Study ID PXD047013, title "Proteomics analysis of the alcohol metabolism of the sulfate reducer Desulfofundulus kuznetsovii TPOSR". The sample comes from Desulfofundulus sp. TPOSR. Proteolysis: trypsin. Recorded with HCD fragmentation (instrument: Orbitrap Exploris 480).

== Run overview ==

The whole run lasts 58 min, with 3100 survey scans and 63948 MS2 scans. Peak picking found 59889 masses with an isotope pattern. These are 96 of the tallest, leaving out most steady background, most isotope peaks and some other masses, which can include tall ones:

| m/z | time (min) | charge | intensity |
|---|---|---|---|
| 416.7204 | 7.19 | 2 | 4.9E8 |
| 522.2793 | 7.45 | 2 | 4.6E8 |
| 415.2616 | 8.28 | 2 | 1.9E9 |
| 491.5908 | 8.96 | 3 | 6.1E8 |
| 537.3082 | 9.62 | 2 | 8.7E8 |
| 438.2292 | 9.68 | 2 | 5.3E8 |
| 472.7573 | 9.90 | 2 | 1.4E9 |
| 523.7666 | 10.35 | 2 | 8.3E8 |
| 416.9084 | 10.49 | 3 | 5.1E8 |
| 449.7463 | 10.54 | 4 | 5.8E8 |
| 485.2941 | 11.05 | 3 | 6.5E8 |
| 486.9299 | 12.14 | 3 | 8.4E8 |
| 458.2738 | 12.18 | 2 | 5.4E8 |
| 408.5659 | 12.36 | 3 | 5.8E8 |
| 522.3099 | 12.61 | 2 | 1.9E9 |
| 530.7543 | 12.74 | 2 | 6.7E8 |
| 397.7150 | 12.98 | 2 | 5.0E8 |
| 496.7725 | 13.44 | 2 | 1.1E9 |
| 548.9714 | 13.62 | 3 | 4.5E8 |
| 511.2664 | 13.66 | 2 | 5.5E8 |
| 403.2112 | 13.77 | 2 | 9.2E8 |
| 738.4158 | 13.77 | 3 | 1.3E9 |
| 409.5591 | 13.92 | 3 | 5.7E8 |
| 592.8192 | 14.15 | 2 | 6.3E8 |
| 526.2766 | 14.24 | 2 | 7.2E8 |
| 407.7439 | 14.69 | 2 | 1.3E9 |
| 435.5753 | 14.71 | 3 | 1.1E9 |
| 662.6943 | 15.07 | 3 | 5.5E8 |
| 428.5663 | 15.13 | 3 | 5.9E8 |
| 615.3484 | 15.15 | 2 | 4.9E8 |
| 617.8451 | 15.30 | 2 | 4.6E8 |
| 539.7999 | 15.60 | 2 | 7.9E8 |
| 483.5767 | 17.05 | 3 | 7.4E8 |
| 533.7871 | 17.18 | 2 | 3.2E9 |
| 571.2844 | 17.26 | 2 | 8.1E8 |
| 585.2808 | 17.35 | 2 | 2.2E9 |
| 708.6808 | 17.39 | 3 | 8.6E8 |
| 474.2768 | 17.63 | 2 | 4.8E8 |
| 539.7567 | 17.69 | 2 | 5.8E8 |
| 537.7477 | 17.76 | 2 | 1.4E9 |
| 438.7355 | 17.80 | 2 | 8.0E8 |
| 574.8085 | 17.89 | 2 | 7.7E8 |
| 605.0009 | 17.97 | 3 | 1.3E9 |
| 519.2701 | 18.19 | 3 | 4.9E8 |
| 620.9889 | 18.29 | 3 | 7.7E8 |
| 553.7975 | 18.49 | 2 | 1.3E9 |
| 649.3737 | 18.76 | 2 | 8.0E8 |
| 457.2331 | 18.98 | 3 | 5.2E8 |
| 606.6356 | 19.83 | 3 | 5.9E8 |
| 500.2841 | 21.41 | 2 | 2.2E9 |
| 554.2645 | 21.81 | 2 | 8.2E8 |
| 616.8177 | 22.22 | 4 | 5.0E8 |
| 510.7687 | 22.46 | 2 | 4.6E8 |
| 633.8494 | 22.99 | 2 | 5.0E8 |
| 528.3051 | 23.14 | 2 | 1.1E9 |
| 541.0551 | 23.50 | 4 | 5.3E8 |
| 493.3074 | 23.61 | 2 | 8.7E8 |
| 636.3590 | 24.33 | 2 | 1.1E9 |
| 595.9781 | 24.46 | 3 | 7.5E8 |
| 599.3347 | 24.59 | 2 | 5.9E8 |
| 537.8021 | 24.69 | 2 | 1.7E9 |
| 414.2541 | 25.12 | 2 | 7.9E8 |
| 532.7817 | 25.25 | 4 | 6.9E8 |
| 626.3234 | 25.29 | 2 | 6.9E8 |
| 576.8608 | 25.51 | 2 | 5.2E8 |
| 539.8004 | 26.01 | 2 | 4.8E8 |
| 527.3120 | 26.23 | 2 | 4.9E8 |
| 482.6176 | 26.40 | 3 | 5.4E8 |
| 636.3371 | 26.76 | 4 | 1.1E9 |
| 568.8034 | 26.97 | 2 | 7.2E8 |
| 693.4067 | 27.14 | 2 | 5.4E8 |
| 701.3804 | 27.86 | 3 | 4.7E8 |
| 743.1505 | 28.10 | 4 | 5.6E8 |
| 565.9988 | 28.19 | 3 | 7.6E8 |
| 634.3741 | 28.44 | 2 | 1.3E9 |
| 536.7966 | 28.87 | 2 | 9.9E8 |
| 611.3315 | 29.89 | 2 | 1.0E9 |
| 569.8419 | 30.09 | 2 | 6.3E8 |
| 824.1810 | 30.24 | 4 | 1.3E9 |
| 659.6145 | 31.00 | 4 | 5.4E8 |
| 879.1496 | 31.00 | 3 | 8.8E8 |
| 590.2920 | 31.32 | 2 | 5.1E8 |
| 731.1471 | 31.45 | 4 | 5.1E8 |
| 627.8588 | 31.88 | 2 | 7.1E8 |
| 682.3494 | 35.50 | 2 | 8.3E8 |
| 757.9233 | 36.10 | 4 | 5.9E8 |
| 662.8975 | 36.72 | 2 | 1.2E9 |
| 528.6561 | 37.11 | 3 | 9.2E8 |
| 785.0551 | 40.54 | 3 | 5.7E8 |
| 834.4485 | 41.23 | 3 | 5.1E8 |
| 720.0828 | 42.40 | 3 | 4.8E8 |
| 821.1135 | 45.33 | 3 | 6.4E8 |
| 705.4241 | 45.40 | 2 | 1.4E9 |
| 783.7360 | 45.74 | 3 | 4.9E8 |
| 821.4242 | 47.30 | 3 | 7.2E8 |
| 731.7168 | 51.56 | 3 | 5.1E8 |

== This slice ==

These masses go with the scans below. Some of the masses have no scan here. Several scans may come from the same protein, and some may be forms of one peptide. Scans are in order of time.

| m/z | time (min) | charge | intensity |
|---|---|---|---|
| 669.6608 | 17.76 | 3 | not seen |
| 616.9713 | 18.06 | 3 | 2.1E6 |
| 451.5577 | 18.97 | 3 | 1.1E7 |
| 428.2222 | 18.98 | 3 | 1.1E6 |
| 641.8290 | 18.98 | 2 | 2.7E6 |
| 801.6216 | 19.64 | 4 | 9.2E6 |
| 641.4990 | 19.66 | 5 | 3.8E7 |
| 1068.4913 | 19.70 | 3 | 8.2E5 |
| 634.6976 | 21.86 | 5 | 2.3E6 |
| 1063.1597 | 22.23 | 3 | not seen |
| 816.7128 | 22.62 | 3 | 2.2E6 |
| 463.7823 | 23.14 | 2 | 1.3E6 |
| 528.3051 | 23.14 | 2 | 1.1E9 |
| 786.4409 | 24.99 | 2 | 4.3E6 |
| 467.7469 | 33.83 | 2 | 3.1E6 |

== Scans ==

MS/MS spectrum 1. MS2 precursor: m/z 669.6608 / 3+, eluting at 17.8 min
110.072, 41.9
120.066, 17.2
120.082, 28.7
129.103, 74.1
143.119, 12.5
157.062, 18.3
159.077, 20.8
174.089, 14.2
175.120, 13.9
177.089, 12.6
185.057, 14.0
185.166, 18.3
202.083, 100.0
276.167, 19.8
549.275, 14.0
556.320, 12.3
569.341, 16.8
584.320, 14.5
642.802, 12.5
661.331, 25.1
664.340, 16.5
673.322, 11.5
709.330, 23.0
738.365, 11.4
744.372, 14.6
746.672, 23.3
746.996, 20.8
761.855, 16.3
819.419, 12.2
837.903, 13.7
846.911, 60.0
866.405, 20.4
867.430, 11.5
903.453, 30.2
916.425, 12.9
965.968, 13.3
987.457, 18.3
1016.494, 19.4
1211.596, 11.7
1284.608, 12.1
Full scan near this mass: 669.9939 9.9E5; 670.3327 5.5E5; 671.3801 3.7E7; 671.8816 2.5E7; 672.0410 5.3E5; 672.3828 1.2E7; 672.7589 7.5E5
Best candidate: SNLGLTHHMFGRDHAGVGT
Reliability: very strong, 99%
Protein: sulfate adenylyltransferase (SAMN02745219_03055, A0A1M6L4S9, Desulfofundulus thermosubterraneus)
Assigned peaks:
| m/z | ion |
|---|---|
| 202.083 | b(2) |
| 846.911 | y(16) 2+ |
| 110.072 | Imm-H |
| 903.453 | y(17) 2+ |
| 120.082 | Imm-F |
| 159.077 | y(2)-H2O |
| 866.405 | b(16) 2+ |
| 1016.494 | y(10) |
| 120.066 | y(1) |
| 761.855 | y(14) 2+ |
| 174.089 | a(2) |
| 185.057 | b(2)-NH3 |
| 837.903 | b(15) 2+ |
| 177.089 | y(2) |
| 642.802 | y(12) 2+ |
| 1284.608 | y(12) |

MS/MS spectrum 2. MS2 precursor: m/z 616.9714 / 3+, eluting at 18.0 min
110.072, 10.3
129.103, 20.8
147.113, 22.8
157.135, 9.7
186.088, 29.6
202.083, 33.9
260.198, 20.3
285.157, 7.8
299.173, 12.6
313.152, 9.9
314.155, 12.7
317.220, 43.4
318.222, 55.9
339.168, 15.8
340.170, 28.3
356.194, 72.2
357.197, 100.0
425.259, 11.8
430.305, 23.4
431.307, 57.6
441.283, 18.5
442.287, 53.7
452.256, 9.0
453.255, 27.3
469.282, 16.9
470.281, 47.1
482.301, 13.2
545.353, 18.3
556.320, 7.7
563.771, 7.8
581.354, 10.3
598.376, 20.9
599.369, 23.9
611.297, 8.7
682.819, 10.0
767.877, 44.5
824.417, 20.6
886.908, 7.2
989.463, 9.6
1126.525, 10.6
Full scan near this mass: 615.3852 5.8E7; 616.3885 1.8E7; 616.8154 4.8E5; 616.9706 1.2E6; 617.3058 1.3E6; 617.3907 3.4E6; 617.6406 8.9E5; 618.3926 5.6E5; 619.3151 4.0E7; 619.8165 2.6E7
Against scan 1, the neutral mass is about 158.07 Da lighter. Recurring here: that scan's b(2). Shifted by that mass, divided by the ion's charge: that scan's y(12) to 1126.525 (y(10) here), y(12) 2+ to 563.771 (y(10) 2+ here), y(14) 2+ to 682.819 (y(12) 2+ here), y(16) 2+ to 767.877 (y(14) 2+ here), y(17) 2+ to 824.417 (y(15) 2+ here).
Best candidate: SNLGLTHHMFGRDHAGV
Reliability: strong, 90%
Protein: sulfate adenylyltransferase (SAMN02745219_03055, A0A1M6L4S9, Desulfofundulus thermosubterraneus)
Assigned peaks:
| m/z | ion |
|---|---|
| 767.877 | y(14) 2+ |
| 202.083 | b(2) |
| 824.417 | y(15) 2+ |
| 1126.525 | y(10) |
| 110.072 | Imm-H |
| 682.819 | y(12) 2+ |
| 989.463 | y(9) |
| 611.297 | parent-NH3 3+ |
| 563.771 | y(10) 2+ |

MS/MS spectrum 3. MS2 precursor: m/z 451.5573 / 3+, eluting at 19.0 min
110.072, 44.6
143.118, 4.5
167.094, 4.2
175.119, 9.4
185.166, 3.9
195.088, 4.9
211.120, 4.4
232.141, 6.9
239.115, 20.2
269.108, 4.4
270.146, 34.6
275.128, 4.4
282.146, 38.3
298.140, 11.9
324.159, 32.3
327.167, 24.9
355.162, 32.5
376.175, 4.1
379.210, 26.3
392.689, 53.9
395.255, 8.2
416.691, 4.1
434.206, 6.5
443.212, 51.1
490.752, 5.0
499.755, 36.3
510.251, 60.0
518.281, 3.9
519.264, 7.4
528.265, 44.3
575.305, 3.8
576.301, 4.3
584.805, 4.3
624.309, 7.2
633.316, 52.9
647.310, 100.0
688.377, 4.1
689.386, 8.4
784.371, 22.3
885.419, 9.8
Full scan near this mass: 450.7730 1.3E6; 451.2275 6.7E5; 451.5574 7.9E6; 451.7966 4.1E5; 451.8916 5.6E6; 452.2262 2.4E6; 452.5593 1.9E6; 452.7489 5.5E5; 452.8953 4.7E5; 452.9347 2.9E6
Best candidate: SN[Ammonia-loss]LGLTHHMFGR
Reliability: moderate, 75%
Protein: sulfate adenylyltransferase (SAMN02745219_03055, A0A1M6L4S9, Desulfofundulus thermosubterraneus), if the peptide is right
Assigned peaks:
| m/z | ion |
|---|---|
| 647.310 | y(5) |
| 510.251 | y(4) |
| 392.689 | y(6) 2+ |
| 633.316 | y(11) 2+ |
| 443.212 | y(7) 2+ |
| 110.072 | Imm-H |
| 528.265 | y(9) 2+ |
| 499.755 | y(8) 2+ |
| 270.146 | a(3) |
| 355.162 | b(4) |
| 324.159 | y(5) 2+ |
| 379.210 | y(3) |
| 327.167 | a(4) |
| 784.371 | y(6) |
| 239.115 | int TH |
| 298.140 | b(3) |
| 885.419 | y(7) |
| 175.119 | y(1) |
| 519.264 | y(9)-H2O 2+ |
| 624.309 | y(11)-H2O 2+ |
| 232.141 | y(2) |
| 434.206 | y(7)-H2O 2+ |
| 490.752 | y(8)-H2O 2+ |
| 269.108 | int HM |
| 211.120 | int TH-CO |
| 275.128 | int HH |
| 584.805 | y(10) 2+ |
| 376.175 | int THH |

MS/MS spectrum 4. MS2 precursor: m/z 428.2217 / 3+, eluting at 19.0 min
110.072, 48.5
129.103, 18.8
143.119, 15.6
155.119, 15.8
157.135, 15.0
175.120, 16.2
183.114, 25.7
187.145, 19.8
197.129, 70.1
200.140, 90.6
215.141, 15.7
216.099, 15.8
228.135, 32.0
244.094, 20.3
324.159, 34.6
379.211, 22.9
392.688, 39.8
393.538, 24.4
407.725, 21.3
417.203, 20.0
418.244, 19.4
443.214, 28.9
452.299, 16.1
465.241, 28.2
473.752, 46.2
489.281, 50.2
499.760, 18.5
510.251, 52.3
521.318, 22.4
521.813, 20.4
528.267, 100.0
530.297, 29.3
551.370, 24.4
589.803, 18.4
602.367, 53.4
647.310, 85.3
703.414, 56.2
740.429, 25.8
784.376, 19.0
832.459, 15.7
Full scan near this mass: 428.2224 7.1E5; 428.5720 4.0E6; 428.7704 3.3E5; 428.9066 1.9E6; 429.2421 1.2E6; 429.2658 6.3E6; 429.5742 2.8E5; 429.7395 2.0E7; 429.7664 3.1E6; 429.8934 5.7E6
Best candidate: NLGLTHHMFGR
Reliability: very strong, 99%
Protein: sulfate adenylyltransferase (SAMN02745219_03055, A0A1M6L4S9, Desulfofundulus thermosubterraneus)
Assigned peaks:
| m/z | ion |
|---|---|
| 528.267 | y(9) 2+ |
| 200.140 | a(2) |
| 647.310 | y(5) |
| 197.129 | int LT-H2O |
| 510.251 | y(4) |
| 110.072 | Imm-H |
| 392.688 | y(6) 2+ |
| 324.159 | y(5) 2+ |
| 228.135 | b(2) |
| 443.214 | y(7) 2+ |
| 379.211 | y(3) |
| 187.145 | int LT-CO |
| 784.376 | y(6) |
| 499.760 | y(8) 2+ |
| 175.120 | y(1) |
| 215.141 | int LT |

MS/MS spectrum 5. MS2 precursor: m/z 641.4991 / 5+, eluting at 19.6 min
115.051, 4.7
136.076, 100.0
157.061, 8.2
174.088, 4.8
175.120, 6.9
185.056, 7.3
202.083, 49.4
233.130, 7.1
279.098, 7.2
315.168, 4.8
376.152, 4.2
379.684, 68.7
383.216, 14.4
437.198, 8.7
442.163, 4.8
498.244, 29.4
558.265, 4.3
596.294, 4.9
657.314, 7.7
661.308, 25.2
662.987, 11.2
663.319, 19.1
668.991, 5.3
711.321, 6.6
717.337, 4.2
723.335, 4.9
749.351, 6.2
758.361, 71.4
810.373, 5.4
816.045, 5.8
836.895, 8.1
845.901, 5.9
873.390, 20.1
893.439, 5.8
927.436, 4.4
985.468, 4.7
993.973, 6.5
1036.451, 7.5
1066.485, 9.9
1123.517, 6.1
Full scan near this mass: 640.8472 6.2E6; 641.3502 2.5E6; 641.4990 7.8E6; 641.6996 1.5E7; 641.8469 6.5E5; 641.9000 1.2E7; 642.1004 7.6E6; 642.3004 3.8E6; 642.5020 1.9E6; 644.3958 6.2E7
Best candidate: SNLGLTHHM[Oxidation]FGRDHAGVGTYYDPYDAHR
Reliability: strong, 90%
Protein: sulfate adenylyltransferase (SAMN02745219_03055, A0A1M6L4S9, Desulfofundulus thermosubterraneus)
Assigned peaks:
| m/z | ion |
|---|---|
| 136.076 | Imm-Y |
| 758.361 | y(6) |
| 379.684 | y(6) 2+ |
| 202.083 | b(2) |
| 498.244 | y(4) |
| 661.308 | y(5) |
| 873.390 | y(7) |
| 383.216 | y(3) |
| 437.198 | y(7) 2+ |
| 836.895 | b(15)-H2O 2+ |
| 1036.451 | y(8) |
| 185.056 | b(2)-NH3 |
| 279.098 | int YD |
| 175.120 | y(1) |
| 993.973 | b(19)-H2O 2+ |
| 845.901 | b(15) 2+ |
| 816.045 | b(22) 3+ |
| 668.991 | b(19) 3+ |
| 174.088 | a(2) |
| 442.163 | int YYD |
| 315.168 | b(3) |
| 376.152 | int YDP |

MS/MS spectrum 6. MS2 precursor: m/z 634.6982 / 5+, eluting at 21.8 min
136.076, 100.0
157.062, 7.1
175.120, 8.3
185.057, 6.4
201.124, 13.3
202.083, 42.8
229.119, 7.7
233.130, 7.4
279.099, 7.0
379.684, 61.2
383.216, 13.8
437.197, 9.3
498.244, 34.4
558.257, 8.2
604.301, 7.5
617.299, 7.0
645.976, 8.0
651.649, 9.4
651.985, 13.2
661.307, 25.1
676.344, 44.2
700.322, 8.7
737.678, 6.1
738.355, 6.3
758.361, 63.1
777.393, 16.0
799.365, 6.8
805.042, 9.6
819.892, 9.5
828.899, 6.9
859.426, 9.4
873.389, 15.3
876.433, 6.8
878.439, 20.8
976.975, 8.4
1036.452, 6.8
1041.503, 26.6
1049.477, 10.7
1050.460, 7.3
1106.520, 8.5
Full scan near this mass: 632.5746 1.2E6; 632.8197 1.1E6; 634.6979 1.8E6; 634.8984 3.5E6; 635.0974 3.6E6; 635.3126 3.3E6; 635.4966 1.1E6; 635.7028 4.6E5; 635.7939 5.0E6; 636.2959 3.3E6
Best candidate: SNLGLT[Dehydrated]HHMFGRDHAGVGTYYDPYDAHR
Reliability: very weak, 20%
Other possibilities: SNLGLTHHMFGRD[Dehydrated]HAGVGTYYDPYDAHR (very weak, 15%)
Protein: sulfate adenylyltransferase (SAMN02745219_03055, A0A1M6L4S9, Desulfofundulus thermosubterraneus), if the peptide is right
Assigned peaks, taking the likeliest candidate:
| m/z | ion |
|---|---|
| 136.076 | Imm-Y |
| 758.361 | y(6) |
| 379.684 | y(6) 2+ |
| 202.083 | b(2) |
| 498.244 | y(4) |
| 661.307 | y(5) |
| 873.389 | y(7) |
| 383.216 | y(3) |
| 819.892 | b(15)-H2O 2+ |
| 437.197 | y(7) 2+ |
| 976.975 | b(19)-H2O 2+ |
| 175.120 | y(1) |
| 279.099 | int YD |
| 828.899 | b(15) 2+ |
| 1036.452 | y(8) |
| 185.057 | b(2)-NH3 |

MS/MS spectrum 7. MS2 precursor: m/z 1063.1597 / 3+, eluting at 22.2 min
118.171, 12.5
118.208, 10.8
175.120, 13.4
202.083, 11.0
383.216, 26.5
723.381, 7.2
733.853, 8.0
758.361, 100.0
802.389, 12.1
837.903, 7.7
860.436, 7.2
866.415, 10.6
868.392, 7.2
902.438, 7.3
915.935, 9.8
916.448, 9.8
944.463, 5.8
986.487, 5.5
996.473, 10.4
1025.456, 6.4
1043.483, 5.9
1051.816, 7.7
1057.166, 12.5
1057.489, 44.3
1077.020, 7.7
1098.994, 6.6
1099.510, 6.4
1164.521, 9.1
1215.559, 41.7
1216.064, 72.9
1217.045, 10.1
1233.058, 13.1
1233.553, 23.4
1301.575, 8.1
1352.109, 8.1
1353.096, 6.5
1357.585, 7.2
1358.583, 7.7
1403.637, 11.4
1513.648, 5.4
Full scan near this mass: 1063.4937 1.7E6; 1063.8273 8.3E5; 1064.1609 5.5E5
Relative to scan 5, this peptide measures about 16.00 Da lighter. The peaks in common include that scan's b(2), y(1), y(3) and y(6). Moved by the same mass, divided by the ion's charge: scan 5's b(15) 2+ to 837.903.
Best candidate: SNLGLTHHMFGRDHAGVGTYYDPYDAHR
Reliability: very strong, 99%
Protein: sulfate adenylyltransferase (SAMN02745219_03055, A0A1M6L4S9, Desulfofundulus thermosubterraneus)
Assigned peaks:
| m/z | ion |
|---|---|
| 758.361 | y(6) |
| 1216.064 | b(22) 2+ isotope |
| 1057.489 | parent-NH3 3+ |
| 1215.559 | b(22) 2+ |
| 383.216 | y(3) |
| 1233.553 | y(21) 2+ isotope |
| 175.120 | y(1) |
| 1233.058 | y(21) 2+ |
| 1057.166 | parent-H2O 3+ |
| 802.389 | b(14) 2+ |
| 202.083 | b(2) |
| 866.415 | b(16) 2+ |
| 915.935 | b(17) 2+ |
| 1164.521 | y(20) 2+ |
| 1352.109 | y(23) 2+ |
| 1301.575 | y(22) 2+ |
| 733.853 | b(13) 2+ |
| 1358.583 | y(11) isotope |
| 837.903 | b(15) 2+ |
| 723.381 | b(7) |
| 1357.585 | y(11) |
| 860.436 | b(8) |
| 1098.994 | y(19) 2+ |
| 1025.456 | y(18) 2+ |
| 944.463 | b(18) 2+ |

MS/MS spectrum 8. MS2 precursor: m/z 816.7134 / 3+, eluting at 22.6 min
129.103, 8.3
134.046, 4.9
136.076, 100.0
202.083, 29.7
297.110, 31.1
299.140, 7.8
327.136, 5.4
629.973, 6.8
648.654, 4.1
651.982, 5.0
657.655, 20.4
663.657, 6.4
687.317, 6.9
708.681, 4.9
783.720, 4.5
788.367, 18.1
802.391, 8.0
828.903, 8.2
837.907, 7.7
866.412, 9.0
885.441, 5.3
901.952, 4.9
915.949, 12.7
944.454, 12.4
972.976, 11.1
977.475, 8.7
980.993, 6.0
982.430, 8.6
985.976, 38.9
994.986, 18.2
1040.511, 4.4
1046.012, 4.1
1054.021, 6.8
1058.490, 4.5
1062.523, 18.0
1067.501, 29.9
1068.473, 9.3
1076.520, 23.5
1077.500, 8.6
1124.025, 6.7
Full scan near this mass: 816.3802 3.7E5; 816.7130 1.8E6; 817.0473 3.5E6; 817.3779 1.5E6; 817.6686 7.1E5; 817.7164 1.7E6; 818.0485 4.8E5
Compared with scan 1, the neutral mass is about 441.16 Da heavier. Shared peaks include that scan's b(2), b(15) 2+ and b(16) 2+. Shifted by that mass, divided by the ion's charge: scan 1's y(16) 2+ to 1067.501 (y(19) 2+ here), y(17) 2+ to 1124.025 (y(20) 2+ here).
Best candidate: SNLGLTHHMFGRDHAGVGTYYD
Reliability: very strong, 99%
Protein: sulfate adenylyltransferase (SAMN02745219_03055, A0A1M6L4S9, Desulfofundulus thermosubterraneus)
Assigned peaks:
| m/z | ion |
|---|---|
| 136.076 | Imm-Y |
| 985.976 | b(19)-H2O 2+ |
| 297.110 | y(2) |
| 1067.501 | y(19) 2+ |
| 202.083 | b(2) |
| 1076.520 | b(20) 2+ |
| 994.986 | b(19) 2+ |
| 915.949 | b(17) 2+ |
| 944.454 | b(18) 2+ |
| 866.412 | b(16) 2+ |
| 982.430 | y(9) |
| 828.903 | b(15)-H2O 2+ |
| 802.391 | b(14) 2+ |
| 299.140 | int YY-CO |
| 837.907 | b(15) 2+ |
| 1124.025 | y(20) 2+ |
| 327.136 | int YY |
| 134.046 | y(1) |
| 1058.490 | y(19)-H2O 2+ |

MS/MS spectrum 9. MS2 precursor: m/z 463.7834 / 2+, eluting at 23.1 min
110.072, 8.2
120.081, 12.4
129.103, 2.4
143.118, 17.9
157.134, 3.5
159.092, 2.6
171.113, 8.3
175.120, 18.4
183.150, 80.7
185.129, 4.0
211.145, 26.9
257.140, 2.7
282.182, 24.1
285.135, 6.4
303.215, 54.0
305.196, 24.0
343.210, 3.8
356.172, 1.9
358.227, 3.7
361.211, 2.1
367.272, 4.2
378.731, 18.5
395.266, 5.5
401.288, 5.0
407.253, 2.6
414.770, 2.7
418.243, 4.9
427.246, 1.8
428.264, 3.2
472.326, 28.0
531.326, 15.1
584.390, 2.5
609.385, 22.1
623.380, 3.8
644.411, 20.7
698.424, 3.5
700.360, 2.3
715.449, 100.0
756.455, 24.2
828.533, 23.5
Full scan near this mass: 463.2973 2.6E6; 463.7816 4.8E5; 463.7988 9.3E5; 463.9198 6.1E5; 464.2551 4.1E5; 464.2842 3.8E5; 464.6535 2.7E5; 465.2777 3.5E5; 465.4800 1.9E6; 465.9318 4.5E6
Best candidate: AVFHAILR
Reliability: very strong, 99%
Protein: sulfate adenylyltransferase (SAMN02745219_03055, A0A1M6L4S9, Desulfofundulus thermosubterraneus)
Assigned peaks:
| m/z | ion |
|---|---|
| 472.326 | y(4) |
| 756.455 | y(6) |
| 305.196 | y(5) 2+ |
| 609.385 | y(5) |
| 378.731 | y(6) 2+ |
| 175.120 | y(1) |
| 143.118 | a(2) |
| 120.081 | Imm-F |
| 171.113 | b(2) |
| 110.072 | Imm-H |
| 401.288 | y(3) |
| 428.264 | y(7) 2+ |
| 356.172 | int FHA |

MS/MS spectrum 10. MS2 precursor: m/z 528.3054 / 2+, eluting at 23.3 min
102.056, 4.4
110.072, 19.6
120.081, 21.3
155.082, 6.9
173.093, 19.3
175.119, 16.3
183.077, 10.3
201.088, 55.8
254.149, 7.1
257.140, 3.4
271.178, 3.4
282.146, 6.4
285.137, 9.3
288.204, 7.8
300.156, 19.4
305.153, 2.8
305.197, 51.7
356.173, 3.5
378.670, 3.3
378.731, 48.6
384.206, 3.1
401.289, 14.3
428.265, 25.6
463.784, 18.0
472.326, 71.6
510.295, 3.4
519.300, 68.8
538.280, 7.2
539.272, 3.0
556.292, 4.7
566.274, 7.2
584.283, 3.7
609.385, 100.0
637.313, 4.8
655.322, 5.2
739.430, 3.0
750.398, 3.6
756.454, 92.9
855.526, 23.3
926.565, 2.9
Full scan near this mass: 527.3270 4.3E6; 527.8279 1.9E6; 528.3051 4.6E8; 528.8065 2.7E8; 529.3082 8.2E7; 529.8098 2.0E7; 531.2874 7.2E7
Against scan 9, the neutral mass is about 129.04 Da heavier. The two peak together, so the shorter may have broken off the longer in the ion source. Shared peaks include scan 9's y(1), y(3), y(4), y(5), y(5) 2+, y(6), y(6) 2+ and y(7) 2+. Moved by the same mass: that scan's b(2) to 300.156 (b(3) here).
Best candidate: EAVFHAILR
Reliability: very strong, 99%
Protein: sulfate adenylyltransferase (SAMN02745219_03055, A0A1M6L4S9, Desulfofundulus thermosubterraneus)
Assigned peaks:
| m/z | ion |
|---|---|
| 609.385 | y(5) |
| 756.454 | y(6) |
| 472.326 | y(4) |
| 519.300 | parent-H2O 2+ |
| 201.088 | b(2) |
| 305.197 | y(5) 2+ |
| 378.731 | y(6) 2+ |
| 428.265 | y(7) 2+ |
| 855.526 | y(7) |
| 120.081 | Imm-F |
| 110.072 | Imm-H |
| 300.156 | b(3) |
| 173.093 | a(2) |
| 463.784 | y(8) 2+ |
| 175.119 | y(1) |
| 401.289 | y(3) |
| 183.077 | b(2)-H2O |
| 285.137 | int FH |
| 288.204 | y(2) |
| 566.274 | b(5)-H2O |
| 282.146 | b(3)-H2O |
| 655.322 | b(6) |
| 637.313 | b(6)-H2O |
| 556.292 | a(5) |
| 102.056 | a(1) |
| 584.283 | b(5) |
| 750.398 | b(7)-H2O |
| 356.173 | int FHA |
| 271.178 | y(2)-NH3 |
| 257.140 | int FH-CO |
| 384.206 | int VFH |
| 739.430 | y(6)-NH3 |
| 926.565 | y(8) |

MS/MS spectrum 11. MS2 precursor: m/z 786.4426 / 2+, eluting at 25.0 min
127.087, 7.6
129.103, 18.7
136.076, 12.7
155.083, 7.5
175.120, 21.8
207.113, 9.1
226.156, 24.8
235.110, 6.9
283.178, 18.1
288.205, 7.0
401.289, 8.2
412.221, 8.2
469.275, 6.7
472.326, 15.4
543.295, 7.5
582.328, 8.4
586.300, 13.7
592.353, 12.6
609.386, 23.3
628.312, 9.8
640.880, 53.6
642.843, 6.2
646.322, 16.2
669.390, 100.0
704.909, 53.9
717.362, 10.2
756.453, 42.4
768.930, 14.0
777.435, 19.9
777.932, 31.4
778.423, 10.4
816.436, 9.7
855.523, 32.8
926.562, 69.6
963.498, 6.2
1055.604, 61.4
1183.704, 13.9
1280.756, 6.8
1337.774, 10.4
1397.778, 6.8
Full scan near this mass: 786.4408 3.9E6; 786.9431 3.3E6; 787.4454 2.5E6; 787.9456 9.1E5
Compared with scan 10, this peptide measures about 516.27 Da heavier. Shared peaks include that scan's y(1), y(2), y(3), y(4), y(5), y(6), y(7) and y(8). Shifted by that mass: that scan's b(2) to 717.362 (b(7) here), b(3) to 816.436 (b(8) here).
Best candidate: YAGPKEAVFHAILR
Reliability: very strong, 99%
Protein: sulfate adenylyltransferase (SAMN02745219_03055, A0A1M6L4S9, Desulfofundulus thermosubterraneus)
Assigned peaks:
| m/z | ion |
|---|---|
| 669.390 | y(12) 2+ |
| 926.562 | y(8) |
| 1055.604 | y(9) |
| 704.909 | y(13) 2+ |
| 640.880 | y(11) 2+ |
| 756.453 | y(6) |
| 855.523 | y(7) |
| 777.932 | parent-NH3 2+ |
| 226.156 | int PK |
| 609.386 | y(5) |
| 175.120 | y(1) |
| 777.435 | parent-H2O 2+ |
| 283.178 | int GPK |
| 646.322 | b(6) |
| 472.326 | y(4) |
| 1183.704 | y(10) |
| 586.300 | b(11) 2+ |
| 136.076 | Imm-Y |
| 592.353 | y(10) 2+ |
| 1337.774 | y(12) |
| 717.362 | b(7) |
| 628.312 | b(6)-H2O |
| 816.436 | b(8) |
| 207.113 | a(2) |
| 412.221 | int GPKE |
| 401.289 | y(3) |
| 127.087 | int GP-CO |
| 155.083 | int GP |
| 288.205 | y(2) |
| 235.110 | b(2) |
| 1280.756 | y(11) |
| 642.843 | b(12) 2+ |
| 963.498 | b(9) |

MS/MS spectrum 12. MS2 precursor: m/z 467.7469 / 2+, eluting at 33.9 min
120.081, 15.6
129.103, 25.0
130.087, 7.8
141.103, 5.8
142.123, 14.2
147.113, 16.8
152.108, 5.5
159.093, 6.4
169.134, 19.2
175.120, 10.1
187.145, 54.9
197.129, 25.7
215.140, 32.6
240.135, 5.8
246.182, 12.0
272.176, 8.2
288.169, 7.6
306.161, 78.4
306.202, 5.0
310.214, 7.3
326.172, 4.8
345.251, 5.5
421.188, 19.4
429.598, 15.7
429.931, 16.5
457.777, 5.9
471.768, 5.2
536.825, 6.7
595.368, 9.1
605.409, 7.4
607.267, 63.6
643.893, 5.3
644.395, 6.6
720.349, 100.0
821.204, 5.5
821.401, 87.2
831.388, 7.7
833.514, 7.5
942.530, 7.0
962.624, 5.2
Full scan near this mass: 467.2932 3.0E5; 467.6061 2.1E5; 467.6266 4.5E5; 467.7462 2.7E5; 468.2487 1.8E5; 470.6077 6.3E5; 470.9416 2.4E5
Best candidate: ITLWDMR
Reliability: very strong, 99%
Protein: sulfate adenylyltransferase (SAMN02745219_03055, A0A1M6L4S9, Desulfofundulus thermosubterraneus)
Assigned peaks:
| m/z | ion |
|---|---|
| 720.349 | y(5) |
| 821.401 | y(6) |
| 306.161 | y(2) |
| 607.267 | y(4) |
| 187.145 | a(2) |
| 215.140 | b(2) |
| 197.129 | b(2)-H2O |
| 421.188 | y(3) |
| 175.120 | y(1) |
| 310.214 | b(3)-H2O |
| 159.093 | Imm-W |

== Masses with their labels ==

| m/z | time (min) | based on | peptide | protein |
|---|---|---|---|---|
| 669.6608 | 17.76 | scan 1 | SNLGLTHHMFGRDHAGVGT | sulfate adenylyltransferase (A0A1M6L4S9) |
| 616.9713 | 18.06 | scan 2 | SNLGLTHHMFGRDHAGV | sulfate adenylyltransferase (A0A1M6L4S9) |
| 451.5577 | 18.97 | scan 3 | SN[Ammonia-loss]LGLTHHMFGR (uncertain) | sulfate adenylyltransferase (A0A1M6L4S9), if the peptide is right |
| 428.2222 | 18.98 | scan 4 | NLGLTHHMFGR | sulfate adenylyltransferase (A0A1M6L4S9) |
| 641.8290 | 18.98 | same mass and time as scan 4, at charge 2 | NLGLTHHMFGR | sulfate adenylyltransferase (A0A1M6L4S9) |
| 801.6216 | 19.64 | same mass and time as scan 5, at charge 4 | SNLGLTHHM[Oxidation]FGRDHAGVGTYYDPYDAHR | sulfate adenylyltransferase (A0A1M6L4S9) |
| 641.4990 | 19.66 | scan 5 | SNLGLTHHM[Oxidation]FGRDHAGVGTYYDPYDAHR | sulfate adenylyltransferase (A0A1M6L4S9) |
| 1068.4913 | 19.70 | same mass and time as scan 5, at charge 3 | SNLGLTHHM[Oxidation]FGRDHAGVGTYYDPYDAHR | sulfate adenylyltransferase (A0A1M6L4S9) |
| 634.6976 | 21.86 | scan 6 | SNLGLT[Dehydrated]HHMFGRDHAGVGTYYDPYDAHR (only a guess) | sulfate adenylyltransferase (A0A1M6L4S9), if the peptide is right |
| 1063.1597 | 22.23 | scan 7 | SNLGLTHHMFGRDHAGVGTYYDPYDAHR | sulfate adenylyltransferase (A0A1M6L4S9) |
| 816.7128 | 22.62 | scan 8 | SNLGLTHHMFGRDHAGVGTYYD | sulfate adenylyltransferase (A0A1M6L4S9) |
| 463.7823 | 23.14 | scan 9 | AVFHAILR | sulfate adenylyltransferase (A0A1M6L4S9) |
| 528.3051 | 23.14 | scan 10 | EAVFHAILR | sulfate adenylyltransferase (A0A1M6L4S9) |
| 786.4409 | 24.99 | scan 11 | YAGPKEAVFHAILR | sulfate adenylyltransferase (A0A1M6L4S9) |
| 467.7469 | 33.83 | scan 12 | ITLWDMR | sulfate adenylyltransferase (A0A1M6L4S9) |

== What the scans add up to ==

- Scans 1, 2, 4, 5, 7, 8, 9, 10, 11 and 12: 9 peptides of sulfate adenylyltransferase (SAMN02745219_03055, A0A1M6L4S9, Desulfofundulus thermosubterraneus). These scans cover residues 267-315 of its 420 residues. Scans 3 and 6 may belong here too.